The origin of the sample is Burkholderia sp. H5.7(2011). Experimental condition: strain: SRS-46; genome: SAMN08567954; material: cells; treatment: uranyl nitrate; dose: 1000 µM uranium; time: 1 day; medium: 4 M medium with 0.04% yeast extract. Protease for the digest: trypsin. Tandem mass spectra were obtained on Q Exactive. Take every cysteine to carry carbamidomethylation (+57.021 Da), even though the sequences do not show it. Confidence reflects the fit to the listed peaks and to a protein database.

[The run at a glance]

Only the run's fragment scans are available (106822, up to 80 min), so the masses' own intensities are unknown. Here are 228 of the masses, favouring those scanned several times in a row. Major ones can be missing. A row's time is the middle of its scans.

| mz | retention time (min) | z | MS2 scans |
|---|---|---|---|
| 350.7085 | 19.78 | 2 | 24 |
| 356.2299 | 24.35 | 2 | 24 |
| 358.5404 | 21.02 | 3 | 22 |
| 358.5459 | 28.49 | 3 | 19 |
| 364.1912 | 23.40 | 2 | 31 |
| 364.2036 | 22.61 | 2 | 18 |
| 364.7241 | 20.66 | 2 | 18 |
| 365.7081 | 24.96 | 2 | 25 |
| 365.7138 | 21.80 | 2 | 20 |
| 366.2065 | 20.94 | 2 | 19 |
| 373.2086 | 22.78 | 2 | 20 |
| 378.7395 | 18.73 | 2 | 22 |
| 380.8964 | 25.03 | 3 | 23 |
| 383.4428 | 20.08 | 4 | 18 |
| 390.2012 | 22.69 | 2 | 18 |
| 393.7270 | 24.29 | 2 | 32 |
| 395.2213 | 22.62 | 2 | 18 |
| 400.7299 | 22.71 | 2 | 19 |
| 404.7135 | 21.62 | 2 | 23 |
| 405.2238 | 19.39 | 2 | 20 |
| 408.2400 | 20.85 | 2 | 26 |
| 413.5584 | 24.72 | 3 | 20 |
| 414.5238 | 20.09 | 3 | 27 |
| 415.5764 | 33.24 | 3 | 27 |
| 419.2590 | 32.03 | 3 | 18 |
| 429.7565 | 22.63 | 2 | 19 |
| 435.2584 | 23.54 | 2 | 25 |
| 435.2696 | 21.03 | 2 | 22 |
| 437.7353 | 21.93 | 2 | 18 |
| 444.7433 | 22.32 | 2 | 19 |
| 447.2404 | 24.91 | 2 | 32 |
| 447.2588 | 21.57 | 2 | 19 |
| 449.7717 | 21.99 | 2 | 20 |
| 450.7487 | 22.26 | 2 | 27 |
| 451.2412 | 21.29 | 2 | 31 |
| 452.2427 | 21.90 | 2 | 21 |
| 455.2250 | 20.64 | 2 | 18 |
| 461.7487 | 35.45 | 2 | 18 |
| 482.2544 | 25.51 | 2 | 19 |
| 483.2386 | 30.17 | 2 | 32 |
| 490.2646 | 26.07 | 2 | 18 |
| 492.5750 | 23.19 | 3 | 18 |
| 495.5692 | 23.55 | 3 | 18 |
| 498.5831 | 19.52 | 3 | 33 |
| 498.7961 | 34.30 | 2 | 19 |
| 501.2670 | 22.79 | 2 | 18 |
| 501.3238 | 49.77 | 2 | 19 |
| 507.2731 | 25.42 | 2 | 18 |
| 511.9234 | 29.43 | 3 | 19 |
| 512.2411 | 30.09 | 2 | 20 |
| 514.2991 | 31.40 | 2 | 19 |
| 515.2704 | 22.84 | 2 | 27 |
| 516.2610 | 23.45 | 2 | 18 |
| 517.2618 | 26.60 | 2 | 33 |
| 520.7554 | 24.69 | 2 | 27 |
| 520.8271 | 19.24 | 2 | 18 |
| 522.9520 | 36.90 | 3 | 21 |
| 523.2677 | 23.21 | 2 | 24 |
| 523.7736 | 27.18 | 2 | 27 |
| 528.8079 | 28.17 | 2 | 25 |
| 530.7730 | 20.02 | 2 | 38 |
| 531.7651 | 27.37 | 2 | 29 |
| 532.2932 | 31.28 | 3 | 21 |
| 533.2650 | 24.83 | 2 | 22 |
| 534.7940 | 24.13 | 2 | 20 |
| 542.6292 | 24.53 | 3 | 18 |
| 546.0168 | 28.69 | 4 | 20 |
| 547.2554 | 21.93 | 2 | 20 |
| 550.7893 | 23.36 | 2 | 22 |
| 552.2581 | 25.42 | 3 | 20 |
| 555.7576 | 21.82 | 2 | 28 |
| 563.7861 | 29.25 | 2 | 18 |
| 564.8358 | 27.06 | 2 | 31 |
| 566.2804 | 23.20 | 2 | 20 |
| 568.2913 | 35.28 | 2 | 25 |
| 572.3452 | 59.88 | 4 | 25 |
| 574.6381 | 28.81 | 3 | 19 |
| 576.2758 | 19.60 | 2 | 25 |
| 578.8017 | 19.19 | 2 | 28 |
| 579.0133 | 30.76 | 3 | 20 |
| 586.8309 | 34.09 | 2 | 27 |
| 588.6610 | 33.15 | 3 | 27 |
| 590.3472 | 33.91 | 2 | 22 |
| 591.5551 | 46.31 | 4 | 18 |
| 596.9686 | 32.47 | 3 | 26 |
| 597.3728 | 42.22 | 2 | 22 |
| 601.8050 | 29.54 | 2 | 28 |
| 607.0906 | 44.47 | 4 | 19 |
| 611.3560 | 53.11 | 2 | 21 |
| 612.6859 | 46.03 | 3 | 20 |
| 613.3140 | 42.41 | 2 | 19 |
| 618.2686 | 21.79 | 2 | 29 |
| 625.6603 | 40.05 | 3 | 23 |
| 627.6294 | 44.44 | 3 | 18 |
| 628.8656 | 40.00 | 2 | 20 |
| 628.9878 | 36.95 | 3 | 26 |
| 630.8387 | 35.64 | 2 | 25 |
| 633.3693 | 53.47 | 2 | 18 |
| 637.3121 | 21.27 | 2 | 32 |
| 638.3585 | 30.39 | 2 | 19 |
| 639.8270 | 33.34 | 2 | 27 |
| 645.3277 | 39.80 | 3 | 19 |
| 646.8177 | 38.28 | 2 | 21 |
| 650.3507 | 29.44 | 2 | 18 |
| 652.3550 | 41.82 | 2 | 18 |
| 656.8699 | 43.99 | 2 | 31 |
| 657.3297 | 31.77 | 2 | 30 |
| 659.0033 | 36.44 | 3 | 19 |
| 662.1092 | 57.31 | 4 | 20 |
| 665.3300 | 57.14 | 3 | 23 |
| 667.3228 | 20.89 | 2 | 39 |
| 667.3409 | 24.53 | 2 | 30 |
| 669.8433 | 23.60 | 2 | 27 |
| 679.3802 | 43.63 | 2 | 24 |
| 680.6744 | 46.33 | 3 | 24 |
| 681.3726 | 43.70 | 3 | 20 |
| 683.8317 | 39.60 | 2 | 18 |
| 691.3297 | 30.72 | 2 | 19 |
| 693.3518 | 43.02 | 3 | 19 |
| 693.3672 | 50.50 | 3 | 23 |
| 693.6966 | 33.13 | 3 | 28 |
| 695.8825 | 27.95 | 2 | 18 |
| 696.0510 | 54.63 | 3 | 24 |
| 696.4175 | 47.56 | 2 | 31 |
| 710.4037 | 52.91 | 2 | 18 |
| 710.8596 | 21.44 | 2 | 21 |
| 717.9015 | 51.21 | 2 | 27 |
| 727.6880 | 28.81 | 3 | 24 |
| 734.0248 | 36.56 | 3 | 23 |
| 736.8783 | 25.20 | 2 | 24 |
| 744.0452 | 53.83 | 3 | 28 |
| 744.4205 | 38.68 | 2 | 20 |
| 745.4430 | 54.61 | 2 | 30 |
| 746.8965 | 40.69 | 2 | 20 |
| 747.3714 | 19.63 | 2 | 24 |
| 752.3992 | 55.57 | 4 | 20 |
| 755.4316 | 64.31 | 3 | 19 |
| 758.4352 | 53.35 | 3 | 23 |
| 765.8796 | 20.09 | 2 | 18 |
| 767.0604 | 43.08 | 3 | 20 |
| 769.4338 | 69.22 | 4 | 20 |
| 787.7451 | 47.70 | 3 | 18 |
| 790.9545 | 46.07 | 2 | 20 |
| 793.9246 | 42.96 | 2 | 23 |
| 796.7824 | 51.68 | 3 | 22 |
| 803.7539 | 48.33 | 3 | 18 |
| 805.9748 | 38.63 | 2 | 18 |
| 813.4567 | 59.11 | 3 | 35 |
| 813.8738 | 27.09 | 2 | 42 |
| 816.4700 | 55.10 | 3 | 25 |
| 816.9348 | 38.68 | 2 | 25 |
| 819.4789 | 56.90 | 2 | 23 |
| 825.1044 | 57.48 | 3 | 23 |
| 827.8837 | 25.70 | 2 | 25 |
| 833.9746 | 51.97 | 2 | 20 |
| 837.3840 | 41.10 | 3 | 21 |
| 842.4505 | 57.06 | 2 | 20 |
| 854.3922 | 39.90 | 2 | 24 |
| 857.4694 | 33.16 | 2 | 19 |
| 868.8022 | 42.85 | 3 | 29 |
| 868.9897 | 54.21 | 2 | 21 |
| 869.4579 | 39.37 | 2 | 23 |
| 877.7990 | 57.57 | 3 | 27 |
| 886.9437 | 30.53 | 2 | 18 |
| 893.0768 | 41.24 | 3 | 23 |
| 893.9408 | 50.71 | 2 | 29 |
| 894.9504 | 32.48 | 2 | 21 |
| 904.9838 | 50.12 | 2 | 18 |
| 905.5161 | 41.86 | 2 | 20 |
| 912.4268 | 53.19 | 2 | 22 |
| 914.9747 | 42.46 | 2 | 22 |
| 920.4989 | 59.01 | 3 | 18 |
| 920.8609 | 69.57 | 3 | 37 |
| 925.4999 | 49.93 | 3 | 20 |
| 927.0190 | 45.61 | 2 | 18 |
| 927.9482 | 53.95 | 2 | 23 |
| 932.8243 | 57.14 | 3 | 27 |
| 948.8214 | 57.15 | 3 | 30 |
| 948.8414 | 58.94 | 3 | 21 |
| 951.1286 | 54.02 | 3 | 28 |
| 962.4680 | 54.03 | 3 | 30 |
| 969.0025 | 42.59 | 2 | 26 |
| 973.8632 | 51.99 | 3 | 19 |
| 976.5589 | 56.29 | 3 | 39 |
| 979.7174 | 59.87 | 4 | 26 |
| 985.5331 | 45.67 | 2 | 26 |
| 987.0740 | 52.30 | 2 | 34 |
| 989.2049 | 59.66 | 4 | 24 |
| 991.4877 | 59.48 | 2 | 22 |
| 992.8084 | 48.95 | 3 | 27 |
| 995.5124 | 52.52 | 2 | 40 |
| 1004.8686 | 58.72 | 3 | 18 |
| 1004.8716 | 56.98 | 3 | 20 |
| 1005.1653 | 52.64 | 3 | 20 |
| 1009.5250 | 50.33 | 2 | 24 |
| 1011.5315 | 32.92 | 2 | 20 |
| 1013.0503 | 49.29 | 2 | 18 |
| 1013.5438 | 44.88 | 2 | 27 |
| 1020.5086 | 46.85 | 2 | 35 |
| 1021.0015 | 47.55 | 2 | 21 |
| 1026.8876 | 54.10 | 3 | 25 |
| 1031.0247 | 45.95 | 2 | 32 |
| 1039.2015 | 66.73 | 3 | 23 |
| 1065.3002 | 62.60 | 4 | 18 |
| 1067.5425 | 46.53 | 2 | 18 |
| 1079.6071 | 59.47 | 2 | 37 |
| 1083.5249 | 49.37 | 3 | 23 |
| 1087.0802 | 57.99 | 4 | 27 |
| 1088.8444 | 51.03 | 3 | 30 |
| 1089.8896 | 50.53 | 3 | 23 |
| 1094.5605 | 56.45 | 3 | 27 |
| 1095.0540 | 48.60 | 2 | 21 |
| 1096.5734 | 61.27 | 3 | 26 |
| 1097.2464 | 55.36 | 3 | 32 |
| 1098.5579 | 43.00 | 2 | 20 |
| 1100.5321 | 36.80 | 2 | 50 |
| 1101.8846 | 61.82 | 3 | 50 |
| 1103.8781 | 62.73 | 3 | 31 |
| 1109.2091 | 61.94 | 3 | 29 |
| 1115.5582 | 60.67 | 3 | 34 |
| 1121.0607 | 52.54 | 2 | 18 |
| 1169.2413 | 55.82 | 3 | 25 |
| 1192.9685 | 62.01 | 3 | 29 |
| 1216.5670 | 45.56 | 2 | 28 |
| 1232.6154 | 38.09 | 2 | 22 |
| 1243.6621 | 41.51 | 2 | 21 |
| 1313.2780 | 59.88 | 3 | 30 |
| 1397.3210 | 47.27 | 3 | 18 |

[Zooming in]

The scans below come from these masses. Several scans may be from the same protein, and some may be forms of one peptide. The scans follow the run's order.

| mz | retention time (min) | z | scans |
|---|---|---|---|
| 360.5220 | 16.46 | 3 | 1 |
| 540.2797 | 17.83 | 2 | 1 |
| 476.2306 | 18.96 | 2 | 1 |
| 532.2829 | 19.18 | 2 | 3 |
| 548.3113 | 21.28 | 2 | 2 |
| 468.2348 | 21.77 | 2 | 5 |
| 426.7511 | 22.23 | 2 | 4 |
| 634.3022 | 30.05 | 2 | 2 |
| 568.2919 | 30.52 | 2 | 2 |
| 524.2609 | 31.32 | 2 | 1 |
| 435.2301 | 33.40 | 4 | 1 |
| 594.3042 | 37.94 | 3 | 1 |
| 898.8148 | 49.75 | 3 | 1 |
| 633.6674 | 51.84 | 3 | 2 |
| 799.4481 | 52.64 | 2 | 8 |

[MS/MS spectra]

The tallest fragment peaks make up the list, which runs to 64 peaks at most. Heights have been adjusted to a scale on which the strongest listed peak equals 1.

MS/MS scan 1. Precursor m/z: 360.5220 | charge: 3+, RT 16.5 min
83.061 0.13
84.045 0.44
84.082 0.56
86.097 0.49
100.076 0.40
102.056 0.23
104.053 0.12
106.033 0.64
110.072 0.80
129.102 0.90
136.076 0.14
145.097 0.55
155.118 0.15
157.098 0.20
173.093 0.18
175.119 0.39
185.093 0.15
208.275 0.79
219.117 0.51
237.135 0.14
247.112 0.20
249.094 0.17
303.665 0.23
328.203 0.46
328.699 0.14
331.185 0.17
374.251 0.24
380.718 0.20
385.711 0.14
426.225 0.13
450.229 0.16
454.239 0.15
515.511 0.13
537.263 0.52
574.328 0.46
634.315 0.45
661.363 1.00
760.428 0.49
Best candidate: ATM(ox)VSAEARK
Estimated probability: 0.99
Source protein: Succinate dehydrogenase flavoprotein subunit (DPR02_30330, A0AAQ0FAA4, Burkholderia cepacia)
Peak identities:
imm(E-H2O) 84.045
imm(K-NH3) 84.082
imm(E) 102.056
imm(M) 104.053
y1-H2O 129.102
a2 145.097
b2 173.093
y6²⁺ 331.185
y3 374.251
y7²⁺ 380.718
y8²⁺ 454.239
y5 574.328
y6 661.363
y7 760.428

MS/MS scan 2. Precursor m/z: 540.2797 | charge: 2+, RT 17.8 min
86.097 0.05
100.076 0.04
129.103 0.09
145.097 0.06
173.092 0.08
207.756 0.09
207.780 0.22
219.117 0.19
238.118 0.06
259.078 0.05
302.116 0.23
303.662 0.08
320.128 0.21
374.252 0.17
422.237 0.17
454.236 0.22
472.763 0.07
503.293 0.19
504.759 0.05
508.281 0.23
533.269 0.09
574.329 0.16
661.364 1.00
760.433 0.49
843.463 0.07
The same neutral mass as scan 1, at another charge. The peaks in common include scan 1's b2, y3, y5, y6, y7 and y8²⁺.
Best candidate: ATM(ox)VSAEARK
Estimated probability: 0.99
Source protein: Succinate dehydrogenase flavoprotein subunit (DPR02_30330, A0AAQ0FAA4, Burkholderia cepacia)
Peak identities:
y1-H2O 129.103
a2 145.097
b2 173.092
b3-H2O 302.116
b3 320.128
y3 374.252
y8-CH4SO²⁺ 422.237
y8²⁺ 454.236
y9-CH4SO²⁺ 472.763
y4 503.293
y9²⁺ 504.759
precursor-CH4SO²⁺ 508.281
y5 574.329
y6 661.364
y7 760.433
y8-CH4SO 843.463

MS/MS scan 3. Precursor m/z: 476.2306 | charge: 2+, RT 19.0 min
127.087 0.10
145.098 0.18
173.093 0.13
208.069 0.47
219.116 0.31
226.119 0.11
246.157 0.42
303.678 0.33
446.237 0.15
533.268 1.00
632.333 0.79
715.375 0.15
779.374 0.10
Compared with scan 1, this peptide measures about 128.10 Da lighter. The peaks in common include that scan's b2. Shifted by that mass: that scan's y3 to 246.157 (y2 here), y5 to 446.237 (y4 here), y6 to 533.268 (y5 here), y7 to 632.333 (y6 here).
Best candidate: ATM(ox)VSAEAR
Estimated probability: 0.99
Source protein: Succinate dehydrogenase flavoprotein subunit (DPR02_30330, A0AAQ0FAA4, Burkholderia cepacia)
Peak identities:
a2 145.098
b2 173.093
y2 246.157
y4 446.237
y5 533.268
y6 632.333
y7-CH4SO 715.375
y7 779.374

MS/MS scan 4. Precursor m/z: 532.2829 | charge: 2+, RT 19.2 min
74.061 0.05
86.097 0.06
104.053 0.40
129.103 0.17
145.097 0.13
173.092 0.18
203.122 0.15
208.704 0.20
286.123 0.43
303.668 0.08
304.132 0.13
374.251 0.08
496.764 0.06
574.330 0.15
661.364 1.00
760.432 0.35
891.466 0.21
Against scan 1, this peptide measures about 15.99 Da lighter. The peaks in common include scan 1's b2, y3, y5, y6 and y7.
Best candidate: ATMVSAEARK
Estimated probability: 0.99
Source protein: Succinate dehydrogenase flavoprotein subunit (DPR02_30330, A0AAQ0FAA4, Burkholderia cepacia)
Peak identities:
imm(T) 74.061
imm(M) 104.053
y1-H2O 129.103
a2 145.097
b2 173.092
b3-H2O 286.123
b3 304.132
y3 374.251
y9²⁺ 496.764
y5 574.330
y6 661.364
y7 760.432
y8 891.466

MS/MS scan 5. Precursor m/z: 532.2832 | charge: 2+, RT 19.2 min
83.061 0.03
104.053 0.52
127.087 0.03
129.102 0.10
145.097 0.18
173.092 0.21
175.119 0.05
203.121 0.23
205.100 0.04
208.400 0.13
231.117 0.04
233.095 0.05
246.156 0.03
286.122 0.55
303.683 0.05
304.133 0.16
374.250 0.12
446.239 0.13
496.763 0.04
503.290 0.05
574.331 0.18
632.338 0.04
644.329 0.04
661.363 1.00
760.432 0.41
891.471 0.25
Same precursor as scan 4 and at about the same time. The peaks in common include that scan's b2, b3, y3, y5, y6, y7, y8 and y9²⁺.
Best candidate: ATMVSAEARK
Estimated probability: 0.99
Source protein: Succinate dehydrogenase flavoprotein subunit (DPR02_30330, A0AAQ0FAA4, Burkholderia cepacia)
Peak identities:
imm(M) 104.053
y1-H2O 129.102
a2 145.097
b2 173.092
internal-MV-CO 203.121
internal-TM-CO 205.100
internal-MV 231.117
internal-TM 233.095
b3-H2O 286.122
b3 304.133
y3 374.250
y8²⁺ 446.239
y9²⁺ 496.763
y4 503.290
y5 574.331
y6-NH3 644.329
y6 661.363
y7 760.432
y8 891.471

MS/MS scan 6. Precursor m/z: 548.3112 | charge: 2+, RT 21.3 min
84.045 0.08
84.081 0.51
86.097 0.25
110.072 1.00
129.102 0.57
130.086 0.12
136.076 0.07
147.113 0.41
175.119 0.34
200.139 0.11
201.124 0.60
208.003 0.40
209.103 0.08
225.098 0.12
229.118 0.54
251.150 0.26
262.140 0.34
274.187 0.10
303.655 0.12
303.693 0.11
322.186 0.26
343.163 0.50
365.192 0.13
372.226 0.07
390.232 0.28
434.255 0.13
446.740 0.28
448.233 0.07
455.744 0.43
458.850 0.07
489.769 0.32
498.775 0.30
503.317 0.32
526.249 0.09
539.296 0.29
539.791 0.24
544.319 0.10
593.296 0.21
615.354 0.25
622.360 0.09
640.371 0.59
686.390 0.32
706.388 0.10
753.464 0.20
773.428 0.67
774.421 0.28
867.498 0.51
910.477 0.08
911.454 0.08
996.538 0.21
Best candidate: VENIHLKDK
Estimated probability: 0.99
Source protein: Succinate dehydrogenase flavoprotein subunit (DPR02_30330, A0AAQ0FAA4, Burkholderia cepacia)
Peak identities:
imm(E-H2O) 84.045
imm(K-NH3) 84.081
imm(L/I) 86.097
imm(H) 110.072
y1-H2O 129.102
y1-NH3 130.086
y1 147.113
a2 201.124
b2 229.118
internal-IH 251.150
y2 262.140
b3 343.163
internal-NIH 365.192
y3-H2O 372.226
y3 390.232
y7²⁺ 434.255
y8-H2O²⁺ 489.769
y8²⁺ 498.775
y4 503.317
precursor-H2O²⁺ 539.296
precursor-NH3²⁺ 539.791
b5 593.296
y5-H2O 622.360
y5 640.371
b6 706.388
y6 753.464
y7 867.498
y8 996.538

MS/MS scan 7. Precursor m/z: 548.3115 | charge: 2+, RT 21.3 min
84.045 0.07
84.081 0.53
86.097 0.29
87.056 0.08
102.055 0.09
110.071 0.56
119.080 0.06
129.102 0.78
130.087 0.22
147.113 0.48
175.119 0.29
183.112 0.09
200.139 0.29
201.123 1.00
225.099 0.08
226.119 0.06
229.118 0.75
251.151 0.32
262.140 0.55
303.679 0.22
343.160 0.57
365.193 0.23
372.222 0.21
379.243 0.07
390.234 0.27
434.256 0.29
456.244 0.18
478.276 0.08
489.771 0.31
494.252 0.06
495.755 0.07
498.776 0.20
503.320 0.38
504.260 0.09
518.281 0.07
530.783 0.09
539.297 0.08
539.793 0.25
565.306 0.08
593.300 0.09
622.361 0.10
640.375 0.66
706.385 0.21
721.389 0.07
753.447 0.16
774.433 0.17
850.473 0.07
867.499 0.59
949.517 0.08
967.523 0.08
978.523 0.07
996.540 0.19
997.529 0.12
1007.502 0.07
Same precursor as scan 6 and at about the same time. Recurring here: scan 6's y2, y3, y4, y5, y7, y7²⁺, y8 and y8²⁺.
Best candidate: VENIHLKDK
Estimated probability: 0.99
Source protein: Succinate dehydrogenase flavoprotein subunit (DPR02_30330, A0AAQ0FAA4, Burkholderia cepacia)
Peak identities:
imm(E-H2O) 84.045
imm(K-NH3) 84.081
imm(L/I) 86.097
imm(N) 87.056
imm(E) 102.055
imm(H) 110.071
y1-H2O 129.102
y1-NH3 130.087
y1 147.113
a2 201.123
b2 229.118
internal-IH 251.151
y2 262.140
b3 343.160
internal-NIH 365.193
y3-H2O 372.222
internal-HLK 379.243
y3 390.234
y7²⁺ 434.256
b4 456.244
internal-NIHL 478.276
y8-H2O²⁺ 489.771
y8²⁺ 498.776
y4 503.320
precursor-H2O²⁺ 539.297
precursor-NH3²⁺ 539.793
a5 565.306
b5 593.300
y5-H2O 622.361
y5 640.375
b6 706.385
y7-NH3 850.473
y7 867.499
b8 949.517
y8-H2O 978.523
y8 996.540

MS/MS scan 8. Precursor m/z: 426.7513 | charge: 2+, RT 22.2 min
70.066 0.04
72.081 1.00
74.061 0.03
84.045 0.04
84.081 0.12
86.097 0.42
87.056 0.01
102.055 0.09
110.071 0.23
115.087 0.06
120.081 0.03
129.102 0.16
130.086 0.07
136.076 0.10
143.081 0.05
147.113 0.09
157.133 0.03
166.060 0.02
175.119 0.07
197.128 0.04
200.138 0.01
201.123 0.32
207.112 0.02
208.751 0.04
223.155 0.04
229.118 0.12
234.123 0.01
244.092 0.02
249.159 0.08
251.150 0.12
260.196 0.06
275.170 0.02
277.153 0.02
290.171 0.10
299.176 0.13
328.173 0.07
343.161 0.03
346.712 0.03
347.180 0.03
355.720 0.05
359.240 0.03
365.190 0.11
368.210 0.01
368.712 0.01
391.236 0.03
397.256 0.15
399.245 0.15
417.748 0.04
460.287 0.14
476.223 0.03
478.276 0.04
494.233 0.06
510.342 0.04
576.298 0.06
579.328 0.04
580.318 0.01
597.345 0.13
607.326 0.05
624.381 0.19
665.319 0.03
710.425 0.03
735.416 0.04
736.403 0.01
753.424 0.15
Against scan 6, this peptide measures about 243.12 Da lighter. The peaks in common include scan 6's b2, b3 and y1. Moved by the same mass: that scan's y4 to 260.196 (y2 here), y5 to 397.256 (y3 here), y6 to 510.342 (y4 here), y7 to 624.381 (y5 here), y8 to 753.424 (y6 here).
Best candidate: VENIHLK
Estimated probability: 0.99
Source protein: Succinate dehydrogenase flavoprotein subunit (DPR02_30330, A0AAQ0FAA4, Burkholderia cepacia)
Peak identities:
imm(V) 72.081
imm(E-H2O) 84.045
imm(K-NH3) 84.081
imm(L/I) 86.097
imm(N) 87.056
imm(E) 102.055
imm(H) 110.071
y1-H2O 129.102
y1-NH3 130.086
y1 147.113
a2 201.123
internal-IH-CO 223.155
b2 229.118
internal-EN 244.092
internal-IH 251.150
y2 260.196
b3 343.161
internal-NIH 365.190
y6-H2O²⁺ 368.210
y3 397.256
precursor-H2O²⁺ 417.748
internal-NIHL 478.276
internal-ENIH 494.233
y4 510.342
y5 624.381
y6-H2O 735.416
y6-NH3 736.403
y6 753.424

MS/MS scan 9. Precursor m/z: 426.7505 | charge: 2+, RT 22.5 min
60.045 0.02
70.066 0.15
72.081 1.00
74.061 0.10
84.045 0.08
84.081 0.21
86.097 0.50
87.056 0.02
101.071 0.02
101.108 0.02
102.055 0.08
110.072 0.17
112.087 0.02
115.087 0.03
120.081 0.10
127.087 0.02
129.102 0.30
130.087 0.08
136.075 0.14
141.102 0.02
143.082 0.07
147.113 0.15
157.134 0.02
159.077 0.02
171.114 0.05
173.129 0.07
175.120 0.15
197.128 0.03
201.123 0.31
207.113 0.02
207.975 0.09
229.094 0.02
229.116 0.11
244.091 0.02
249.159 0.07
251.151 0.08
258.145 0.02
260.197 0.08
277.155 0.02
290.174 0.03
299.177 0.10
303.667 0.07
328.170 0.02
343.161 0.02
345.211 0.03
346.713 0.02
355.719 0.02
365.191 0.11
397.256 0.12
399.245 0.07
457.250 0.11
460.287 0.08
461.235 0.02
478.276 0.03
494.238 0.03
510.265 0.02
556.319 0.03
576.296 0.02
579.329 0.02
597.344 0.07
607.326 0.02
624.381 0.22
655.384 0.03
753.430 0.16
The same precursor as scan 8 and at about the same time. Shared peaks include scan 8's b2, b3, y1, y2, y3, y5 and y6.
Best candidate: VENIHLK
Estimated probability: 0.99
Source protein: Succinate dehydrogenase flavoprotein subunit (DPR02_30330, A0AAQ0FAA4, Burkholderia cepacia)
Peak identities:
imm(V) 72.081
imm(E-H2O) 84.045
imm(K-NH3) 84.081
imm(L/I) 86.097
imm(N) 87.056
imm(K) 101.108
imm(E) 102.055
imm(H) 110.072
y1-H2O 129.102
y1-NH3 130.087
y1 147.113
a2 201.123
b2 229.116
internal-EN 244.091
internal-IH 251.151
y2 260.197
b3 343.161
internal-NIH 365.191
y3 397.256
internal-NIHL 478.276
internal-ENIH 494.238
y5 624.381
y6 753.430

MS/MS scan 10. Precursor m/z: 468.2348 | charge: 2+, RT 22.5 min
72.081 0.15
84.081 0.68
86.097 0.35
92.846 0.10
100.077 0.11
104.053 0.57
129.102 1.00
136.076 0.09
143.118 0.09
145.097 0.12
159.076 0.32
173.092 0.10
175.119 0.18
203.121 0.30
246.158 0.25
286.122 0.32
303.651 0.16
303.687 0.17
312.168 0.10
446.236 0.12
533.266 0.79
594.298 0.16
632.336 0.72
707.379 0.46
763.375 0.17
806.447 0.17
Against scan 3, this peptide measures about 15.99 Da lighter. Shared peaks include scan 3's b2, y2, y4, y5 and y6. Shifted by that mass: scan 3's y7 to 763.375.
Best candidate: ATMVSAEAR
Estimated probability: 0.99
Source protein: Succinate dehydrogenase flavoprotein subunit (DPR02_30330, A0AAQ0FAA4, Burkholderia cepacia)
Peak identities:
imm(V) 72.081
imm(M) 104.053
a2 145.097
internal-SA 159.076
b2 173.092
y1 175.119
y2 246.158
b3-H2O 286.122
y4 446.236
y5 533.266
y6 632.336
y7 763.375

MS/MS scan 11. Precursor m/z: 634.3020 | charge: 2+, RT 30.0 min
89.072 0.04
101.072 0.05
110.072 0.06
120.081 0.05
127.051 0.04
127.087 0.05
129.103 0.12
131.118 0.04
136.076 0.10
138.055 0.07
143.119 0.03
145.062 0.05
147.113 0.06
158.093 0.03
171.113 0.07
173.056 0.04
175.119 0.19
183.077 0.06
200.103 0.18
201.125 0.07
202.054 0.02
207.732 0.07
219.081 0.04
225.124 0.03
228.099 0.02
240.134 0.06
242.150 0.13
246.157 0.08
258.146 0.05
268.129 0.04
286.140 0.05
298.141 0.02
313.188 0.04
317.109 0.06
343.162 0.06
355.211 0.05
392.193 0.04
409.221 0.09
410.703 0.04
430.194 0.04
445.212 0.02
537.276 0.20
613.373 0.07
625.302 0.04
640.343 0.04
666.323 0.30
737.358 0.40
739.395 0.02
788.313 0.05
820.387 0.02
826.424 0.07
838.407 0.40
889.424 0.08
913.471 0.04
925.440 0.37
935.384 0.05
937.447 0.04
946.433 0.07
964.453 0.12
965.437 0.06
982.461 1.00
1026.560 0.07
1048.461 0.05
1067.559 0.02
Best candidate: GDIGSTAEQYAR
Estimated probability: 0.99
Source protein: Orotidine 5'-phosphate decarboxylase (pyrF, A0AA88Z496, Burkholderia cepacia)
Peak identities:
imm(Q) 101.072
imm(Y) 136.076
internal-IG-CO 143.119
a2 145.062
y1-NH3 158.093
internal-IG 171.113
b2 173.056
y1 175.119
y2 246.157
a3 258.146
b3-H2O 268.129
b3 286.140
b4 343.162
y3-NH3 392.193
y3 409.221
y7-H2O²⁺ 410.703
b5 430.194
y4 537.276
precursor-H2O²⁺ 625.302
y5 666.323
y6 737.358
y7 838.407
y8 925.440
y9-H2O 964.453
y9-NH3 965.437
y9 982.461

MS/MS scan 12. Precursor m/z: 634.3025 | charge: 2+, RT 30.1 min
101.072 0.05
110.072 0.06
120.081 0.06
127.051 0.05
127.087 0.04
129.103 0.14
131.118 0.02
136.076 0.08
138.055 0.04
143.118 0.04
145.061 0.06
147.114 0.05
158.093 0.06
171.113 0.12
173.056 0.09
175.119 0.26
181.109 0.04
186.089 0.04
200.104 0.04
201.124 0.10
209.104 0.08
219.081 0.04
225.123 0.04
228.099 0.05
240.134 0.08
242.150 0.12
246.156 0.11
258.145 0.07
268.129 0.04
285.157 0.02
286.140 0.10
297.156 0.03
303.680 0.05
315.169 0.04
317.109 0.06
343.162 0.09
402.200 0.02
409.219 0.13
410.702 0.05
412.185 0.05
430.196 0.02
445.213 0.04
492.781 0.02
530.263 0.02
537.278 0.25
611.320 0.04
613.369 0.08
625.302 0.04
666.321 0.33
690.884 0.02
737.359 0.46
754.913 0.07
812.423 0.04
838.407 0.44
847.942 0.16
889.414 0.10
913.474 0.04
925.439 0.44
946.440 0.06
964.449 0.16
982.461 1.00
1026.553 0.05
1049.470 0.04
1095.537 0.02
The same precursor as scan 11 and at about the same time. Recurring here: scan 11's y2, y3, y4, y5, y6, y7, y8 and y9.
Best candidate: GDIGSTAEQYAR
Estimated probability: 0.99
Source protein: Orotidine 5'-phosphate decarboxylase (pyrF, A0AA88Z496, Burkholderia cepacia)
Peak identities:
imm(Q) 101.072
imm(Y) 136.076
internal-IG-CO 143.118
a2 145.061
y1-NH3 158.093
internal-IG 171.113
b2 173.056
y1 175.119
y2 246.156
a3 258.145
b3-H2O 268.129
b3 286.140
a4 315.169
b4 343.162
a5 402.200
y3 409.219
y7-H2O²⁺ 410.702
b5-H2O 412.185
b5 430.196
y4 537.278
y5 666.321
y6 737.359
y7 838.407
y8 925.439
y9-H2O 964.449
y9 982.461
y10 1095.537

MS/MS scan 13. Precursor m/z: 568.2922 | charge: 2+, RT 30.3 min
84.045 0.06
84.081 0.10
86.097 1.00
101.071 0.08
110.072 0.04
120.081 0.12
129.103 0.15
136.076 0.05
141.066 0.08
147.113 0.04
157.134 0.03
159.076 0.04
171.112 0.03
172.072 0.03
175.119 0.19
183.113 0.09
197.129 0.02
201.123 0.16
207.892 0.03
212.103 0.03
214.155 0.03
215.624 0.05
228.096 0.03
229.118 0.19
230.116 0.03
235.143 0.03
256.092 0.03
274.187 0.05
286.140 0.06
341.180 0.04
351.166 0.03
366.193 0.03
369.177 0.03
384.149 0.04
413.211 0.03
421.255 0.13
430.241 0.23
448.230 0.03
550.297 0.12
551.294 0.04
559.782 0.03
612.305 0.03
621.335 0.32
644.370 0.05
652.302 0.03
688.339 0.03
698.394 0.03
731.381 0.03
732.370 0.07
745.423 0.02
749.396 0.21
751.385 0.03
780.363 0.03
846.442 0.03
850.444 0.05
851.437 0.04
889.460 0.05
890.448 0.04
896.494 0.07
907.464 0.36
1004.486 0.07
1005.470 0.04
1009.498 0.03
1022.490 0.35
Best candidate: IDGTQAEFVR
Estimated probability: 0.99
Source protein: Alcohol dehydrogenase (WJ96_01820, A0AAW3MPJ2, Burkholderia ubonensis)
Peak identities:
imm(E-H2O) 84.045
imm(L/I) 86.097
imm(Q) 101.071
imm(F) 120.081
internal-GT-H2O 141.066
internal-GT 159.076
y1 175.119
a2 201.123
b2 229.118
y2 274.187
b3 286.140
y6-H2O²⁺ 366.193
b4-H2O 369.177
y3 421.255
y4 550.297
precursor-NH3²⁺ 559.782
y5 621.335
y6-H2O 731.381
y6-NH3 732.370
y6 749.396
y7 850.444
y8-H2O 889.460
y8 907.464
y9-H2O 1004.486
y9-NH3 1005.470
y9 1022.490

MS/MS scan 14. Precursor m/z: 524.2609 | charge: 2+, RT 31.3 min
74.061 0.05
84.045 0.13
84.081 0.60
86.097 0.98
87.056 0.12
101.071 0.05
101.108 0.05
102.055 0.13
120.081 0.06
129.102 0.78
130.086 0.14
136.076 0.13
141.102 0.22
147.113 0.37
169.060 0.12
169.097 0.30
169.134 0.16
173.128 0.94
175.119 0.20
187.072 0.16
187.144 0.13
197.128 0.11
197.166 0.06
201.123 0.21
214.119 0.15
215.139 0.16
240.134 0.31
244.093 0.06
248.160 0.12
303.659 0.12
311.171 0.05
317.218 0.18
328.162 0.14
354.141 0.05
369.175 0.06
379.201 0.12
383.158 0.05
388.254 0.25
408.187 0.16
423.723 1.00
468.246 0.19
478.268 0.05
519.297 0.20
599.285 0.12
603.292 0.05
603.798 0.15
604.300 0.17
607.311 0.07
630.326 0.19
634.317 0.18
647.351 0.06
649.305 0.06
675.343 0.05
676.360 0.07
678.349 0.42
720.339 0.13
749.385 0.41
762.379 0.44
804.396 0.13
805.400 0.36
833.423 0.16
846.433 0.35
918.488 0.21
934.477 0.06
Best candidate: EGVDQMAGLK
Estimated probability: 0.99
Source protein: Succinate dehydrogenase flavoprotein subunit (DPR02_30330, A0AAQ0FAA4, Burkholderia cepacia)
Peak identities:
imm(E-H2O) 84.045
imm(K-NH3) 84.081
imm(L/I) 86.097
imm(Q) 101.071
imm(K) 101.108
a1 102.055
y1-H2O 129.102
y1-NH3 130.086
y1 147.113
b2-H2O 169.060
b2 187.072
y3 317.218
b4-H2O 383.158
y4 388.254
y5 519.297
y6-NH3 630.326
y6 647.351
y7 762.379

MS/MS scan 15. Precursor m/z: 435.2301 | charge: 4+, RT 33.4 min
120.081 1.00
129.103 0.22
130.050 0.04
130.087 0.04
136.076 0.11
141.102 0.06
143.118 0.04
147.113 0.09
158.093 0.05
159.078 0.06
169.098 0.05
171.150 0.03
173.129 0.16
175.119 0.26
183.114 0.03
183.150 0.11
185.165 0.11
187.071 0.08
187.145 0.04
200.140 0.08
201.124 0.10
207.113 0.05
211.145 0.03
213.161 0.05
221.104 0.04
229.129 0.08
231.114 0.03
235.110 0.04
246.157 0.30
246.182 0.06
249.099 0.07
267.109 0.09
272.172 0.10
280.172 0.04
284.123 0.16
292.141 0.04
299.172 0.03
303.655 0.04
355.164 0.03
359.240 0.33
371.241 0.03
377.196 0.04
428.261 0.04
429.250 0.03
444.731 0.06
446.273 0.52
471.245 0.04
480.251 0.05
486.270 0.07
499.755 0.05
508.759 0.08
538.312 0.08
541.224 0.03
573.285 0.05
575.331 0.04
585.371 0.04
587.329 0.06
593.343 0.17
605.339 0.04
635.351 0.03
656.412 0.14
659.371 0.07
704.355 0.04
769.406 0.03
Best candidate: EHKPLPADAGEFSLAR
Estimated probability: 0.99
Source protein: Succinate dehydrogenase flavoprotein subunit (DPR02_30330, A0AAQ0FAA4, Burkholderia cepacia)
Peak identities:
imm(F) 120.081
internal-PA-CO 141.102
y1-NH3 158.093
internal-AD-CO 159.078
internal-PA 169.098
internal-SL-CO 173.129
y1 175.119
internal-SL-H2O 183.114
internal-PL-CO 183.150
internal-AD 187.071
internal-SL 201.124
internal-FS-CO 207.113
internal-PL 211.145
y2-NH3 229.129
internal-FS 235.110
y2 246.157
b2-H2O 249.099
b2 267.109
internal-PAD 284.123
internal-PADA 355.164
y3 359.240
b3-H2O 377.196
y4-H2O 428.261
y4-NH3 429.250
b8²⁺ 444.731
y4 446.273
b9-H2O²⁺ 471.245
b9²⁺ 480.251
b10-H2O²⁺ 499.755
b10²⁺ 508.759
internal-PADAGE 541.224
b11²⁺ 573.285
y5-H2O 575.331
b5-H2O 587.329
y5 593.343
b5 605.339

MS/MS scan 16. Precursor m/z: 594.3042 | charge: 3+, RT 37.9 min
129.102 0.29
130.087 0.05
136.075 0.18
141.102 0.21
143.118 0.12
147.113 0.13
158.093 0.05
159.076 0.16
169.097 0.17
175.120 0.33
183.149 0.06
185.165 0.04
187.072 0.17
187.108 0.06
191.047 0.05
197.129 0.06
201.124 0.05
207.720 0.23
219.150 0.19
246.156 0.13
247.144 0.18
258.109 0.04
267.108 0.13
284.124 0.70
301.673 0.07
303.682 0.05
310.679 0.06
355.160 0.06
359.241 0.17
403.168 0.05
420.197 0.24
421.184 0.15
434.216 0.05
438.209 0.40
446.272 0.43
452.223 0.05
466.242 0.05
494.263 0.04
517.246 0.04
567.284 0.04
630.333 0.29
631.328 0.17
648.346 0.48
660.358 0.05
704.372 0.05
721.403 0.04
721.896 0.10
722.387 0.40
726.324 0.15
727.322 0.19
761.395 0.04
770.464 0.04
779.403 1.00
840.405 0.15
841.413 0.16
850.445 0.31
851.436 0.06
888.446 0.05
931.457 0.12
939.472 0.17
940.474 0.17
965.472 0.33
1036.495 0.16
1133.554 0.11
Against scan 15, this peptide measures about 43.00 Da heavier. Shared peaks include that scan's b2, y1, y2, y3 and y4. Shifted by that mass, divided by the ion's charge: that scan's b5 to 648.346, b8²⁺ to 466.242.
Best candidate: EHK(carb)PLPADAGEFSLAR
Estimated probability: 0.90
Source protein: Succinate dehydrogenase flavoprotein subunit (DPR02_30330, A0AAQ0FAA4, Burkholderia cepacia)
Peak identities:
internal-PA-CO 141.102
y1-NH3 158.093
internal-AD-CO 159.076
internal-PA 169.097
y1 175.120
internal-AD 187.072
internal-SL 201.124
y2 246.156
internal-ADA 258.109
b2 267.108
internal-PAD 284.124
internal-PADA 355.160
y3 359.241
b3-H2O 420.197
b3-NH3 421.184
b3 438.209
y4 446.272
b8²⁺ 466.242
internal-PLPAD 494.263
b4-H2O 517.246
y11²⁺ 567.284
b5-H2O 630.333
b5-NH3 631.328
b5 648.346
y6-H2O 704.372
y6 722.387
y7-H2O 761.395
y7 779.403
y8 850.445
b8 931.457
y9 965.472
y10 1036.495
y11 1133.554

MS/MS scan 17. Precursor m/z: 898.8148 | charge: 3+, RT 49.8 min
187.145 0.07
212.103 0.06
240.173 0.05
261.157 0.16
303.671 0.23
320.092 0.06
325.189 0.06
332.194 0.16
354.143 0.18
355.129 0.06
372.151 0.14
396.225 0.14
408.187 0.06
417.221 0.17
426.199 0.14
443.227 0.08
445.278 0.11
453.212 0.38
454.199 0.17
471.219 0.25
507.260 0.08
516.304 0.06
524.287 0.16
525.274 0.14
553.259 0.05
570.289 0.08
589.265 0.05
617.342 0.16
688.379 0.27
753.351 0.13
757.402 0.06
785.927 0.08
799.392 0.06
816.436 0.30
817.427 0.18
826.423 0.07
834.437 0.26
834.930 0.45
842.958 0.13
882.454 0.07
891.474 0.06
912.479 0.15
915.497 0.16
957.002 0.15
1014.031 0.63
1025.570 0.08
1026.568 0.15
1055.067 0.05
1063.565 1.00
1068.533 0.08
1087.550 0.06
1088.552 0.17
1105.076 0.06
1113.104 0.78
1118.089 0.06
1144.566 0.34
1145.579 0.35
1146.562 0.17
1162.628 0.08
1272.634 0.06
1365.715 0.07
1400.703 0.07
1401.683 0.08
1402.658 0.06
Best candidate: GIVGDM(ox)PLLIPGIGAQGGDVQATVNAGR isolated at M+2
Estimated probability: 0.98
Source protein: Orotidine 5'-phosphate decarboxylase (pyrF, A0AA88Z496, Burkholderia cepacia)
Peak identities:
internal-GDM(ox) 320.092
internal-PGIG 325.189
internal-PGIGA 396.225
y4 417.221
y10-NH3²⁺ 507.260
internal-PGIGAQ 524.287
b6 589.265
y6 617.342
y7 688.379
y16²⁺ 757.402
b8 799.392
y8 816.436
y18²⁺ 834.437
y19-NH3²⁺ 882.454
b9 912.479
y9 915.497
b10 1025.570
b10+i 1026.568
y11 1087.550
y11+i 1088.552
y12 1144.566
y12+i 1145.579
y13 1272.634
y15 1400.703

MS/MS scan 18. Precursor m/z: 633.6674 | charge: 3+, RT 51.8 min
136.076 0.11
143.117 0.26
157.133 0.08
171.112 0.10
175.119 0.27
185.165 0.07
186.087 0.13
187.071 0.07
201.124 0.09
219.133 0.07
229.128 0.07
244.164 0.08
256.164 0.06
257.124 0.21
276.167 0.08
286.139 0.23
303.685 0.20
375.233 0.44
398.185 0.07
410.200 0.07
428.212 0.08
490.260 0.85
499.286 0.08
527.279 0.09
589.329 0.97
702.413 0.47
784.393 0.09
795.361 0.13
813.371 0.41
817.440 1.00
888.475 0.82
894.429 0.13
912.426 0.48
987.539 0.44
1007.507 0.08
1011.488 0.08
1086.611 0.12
Best candidate: GAGAEPTASAVVADLVDVTR
Estimated probability: 0.99
Source protein: Homoserine dehydrogenase (BW685_05075, A0A1R1JGY5, Burkholderia ubonensis)
Peak identities:
internal-AV-CO 143.117
internal-AV 171.112
y1 175.119
b3 186.087
internal-AD 187.071
internal-VT 201.124
a4 229.128
b4 257.124
y2 276.167
internal-VAD 286.139
y3 375.233
internal-PTASA 428.212
y4 490.260
internal-PTASAV 527.279
y5 589.329
y6 702.413
b10-H2O 795.361
b10 813.371
y7 817.440
y8 888.475
b11-H2O 894.429
y9 987.539
y10 1086.611

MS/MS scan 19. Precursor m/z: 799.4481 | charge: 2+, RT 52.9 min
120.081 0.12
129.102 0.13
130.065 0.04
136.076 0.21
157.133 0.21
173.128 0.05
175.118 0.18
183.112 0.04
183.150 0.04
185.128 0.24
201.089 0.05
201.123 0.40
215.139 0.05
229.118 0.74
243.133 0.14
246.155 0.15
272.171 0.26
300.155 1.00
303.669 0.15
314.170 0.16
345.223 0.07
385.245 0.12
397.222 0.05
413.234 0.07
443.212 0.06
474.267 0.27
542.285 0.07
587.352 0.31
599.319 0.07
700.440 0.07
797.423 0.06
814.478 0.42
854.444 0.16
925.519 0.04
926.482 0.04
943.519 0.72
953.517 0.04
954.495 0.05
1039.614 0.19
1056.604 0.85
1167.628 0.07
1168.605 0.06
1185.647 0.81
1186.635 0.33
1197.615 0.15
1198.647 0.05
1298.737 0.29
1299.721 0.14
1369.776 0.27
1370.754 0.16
Best candidate: VEALELENLIEVAR
Estimated probability: 0.99
Source protein: Succinate dehydrogenase flavoprotein subunit (DPR02_30330, A0AAQ0FAA4, Burkholderia cepacia)
Peak identities:
internal-AL-CO 157.133
y1 175.118
internal-AL 185.128
internal-EA 201.089
a2 201.123
internal-LE-CO 215.139
b2 229.118
internal-LE 243.133
y2 246.155
b3 300.155
internal-EAL 314.170
y3 345.223
a4 385.245
b4 413.234
internal-EALE 443.212
y4 474.267
b5 542.285
y5 587.352
y6 700.440
y7 814.478
y8-H2O 925.519
y8-NH3 926.482
y8 943.519
y9 1056.604
y10-H2O 1167.628
y10-NH3 1168.605
y10 1185.647
y11 1298.737
y12 1369.776

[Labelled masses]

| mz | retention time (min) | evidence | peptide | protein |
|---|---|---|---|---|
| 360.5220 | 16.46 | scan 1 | ATM(ox)VSAEARK | Succinate dehydrogenase flavoprotein subunit (A0AAQ0FAA4) |
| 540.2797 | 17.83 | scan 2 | ATM(ox)VSAEARK | Succinate dehydrogenase flavoprotein subunit (A0AAQ0FAA4) |
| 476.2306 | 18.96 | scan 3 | ATM(ox)VSAEAR | Succinate dehydrogenase flavoprotein subunit (A0AAQ0FAA4) |
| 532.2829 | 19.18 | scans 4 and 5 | ATMVSAEARK | Succinate dehydrogenase flavoprotein subunit (A0AAQ0FAA4) |
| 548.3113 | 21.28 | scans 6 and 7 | VENIHLKDK | Succinate dehydrogenase flavoprotein subunit (A0AAQ0FAA4) |
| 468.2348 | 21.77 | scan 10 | ATMVSAEAR | Succinate dehydrogenase flavoprotein subunit (A0AAQ0FAA4) |
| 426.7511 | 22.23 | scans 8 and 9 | VENIHLK | Succinate dehydrogenase flavoprotein subunit (A0AAQ0FAA4) |
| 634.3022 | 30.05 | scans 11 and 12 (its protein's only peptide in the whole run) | GDIGSTAEQYAR | pyrF (rests on one peptide) |
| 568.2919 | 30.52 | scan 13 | IDGTQAEFVR | Alcohol dehydrogenase (A0AAW3MPJ2) |
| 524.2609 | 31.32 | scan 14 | EGVDQMAGLK | Succinate dehydrogenase flavoprotein subunit (A0AAQ0FAA4) |
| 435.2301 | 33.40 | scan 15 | EHKPLPADAGEFSLAR | Succinate dehydrogenase flavoprotein subunit (A0AAQ0FAA4) |
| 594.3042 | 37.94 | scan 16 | EHK(carb)PLPADAGEFSLAR | Succinate dehydrogenase flavoprotein subunit (A0AAQ0FAA4) |
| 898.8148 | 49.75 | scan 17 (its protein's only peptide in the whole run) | GIVGDM(ox)PLLIPGIGAQGGDVQATVNAGR isolated at M+2 | pyrF (rests on one peptide) |
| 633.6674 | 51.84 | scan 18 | GAGAEPTASAVVADLVDVTR | Homoserine dehydrogenase (A0A1R1JGY5) |
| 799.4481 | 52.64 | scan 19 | VEALELENLIEVAR | Succinate dehydrogenase flavoprotein subunit (A0AAQ0FAA4) |

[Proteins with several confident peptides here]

- Scans 1, 2, 3, 4, 5, 6, 7, 8, 9, 10, 14, 15, 16 and 19: 7 peptides of Succinate dehydrogenase flavoprotein subunit (DPR02_30330, A0AAQ0FAA4, Burkholderia cepacia). These scans cover residues 431-446, 485-494, 497-505 and 514-537 of its 591 residues.
- Scans 11, 12 and 17: 2 peptides of Orotidine 5'-phosphate decarboxylase (pyrF, A0AA88Z496, Burkholderia cepacia). These scans cover residues 101-112 and 210-237 of its 280 residues.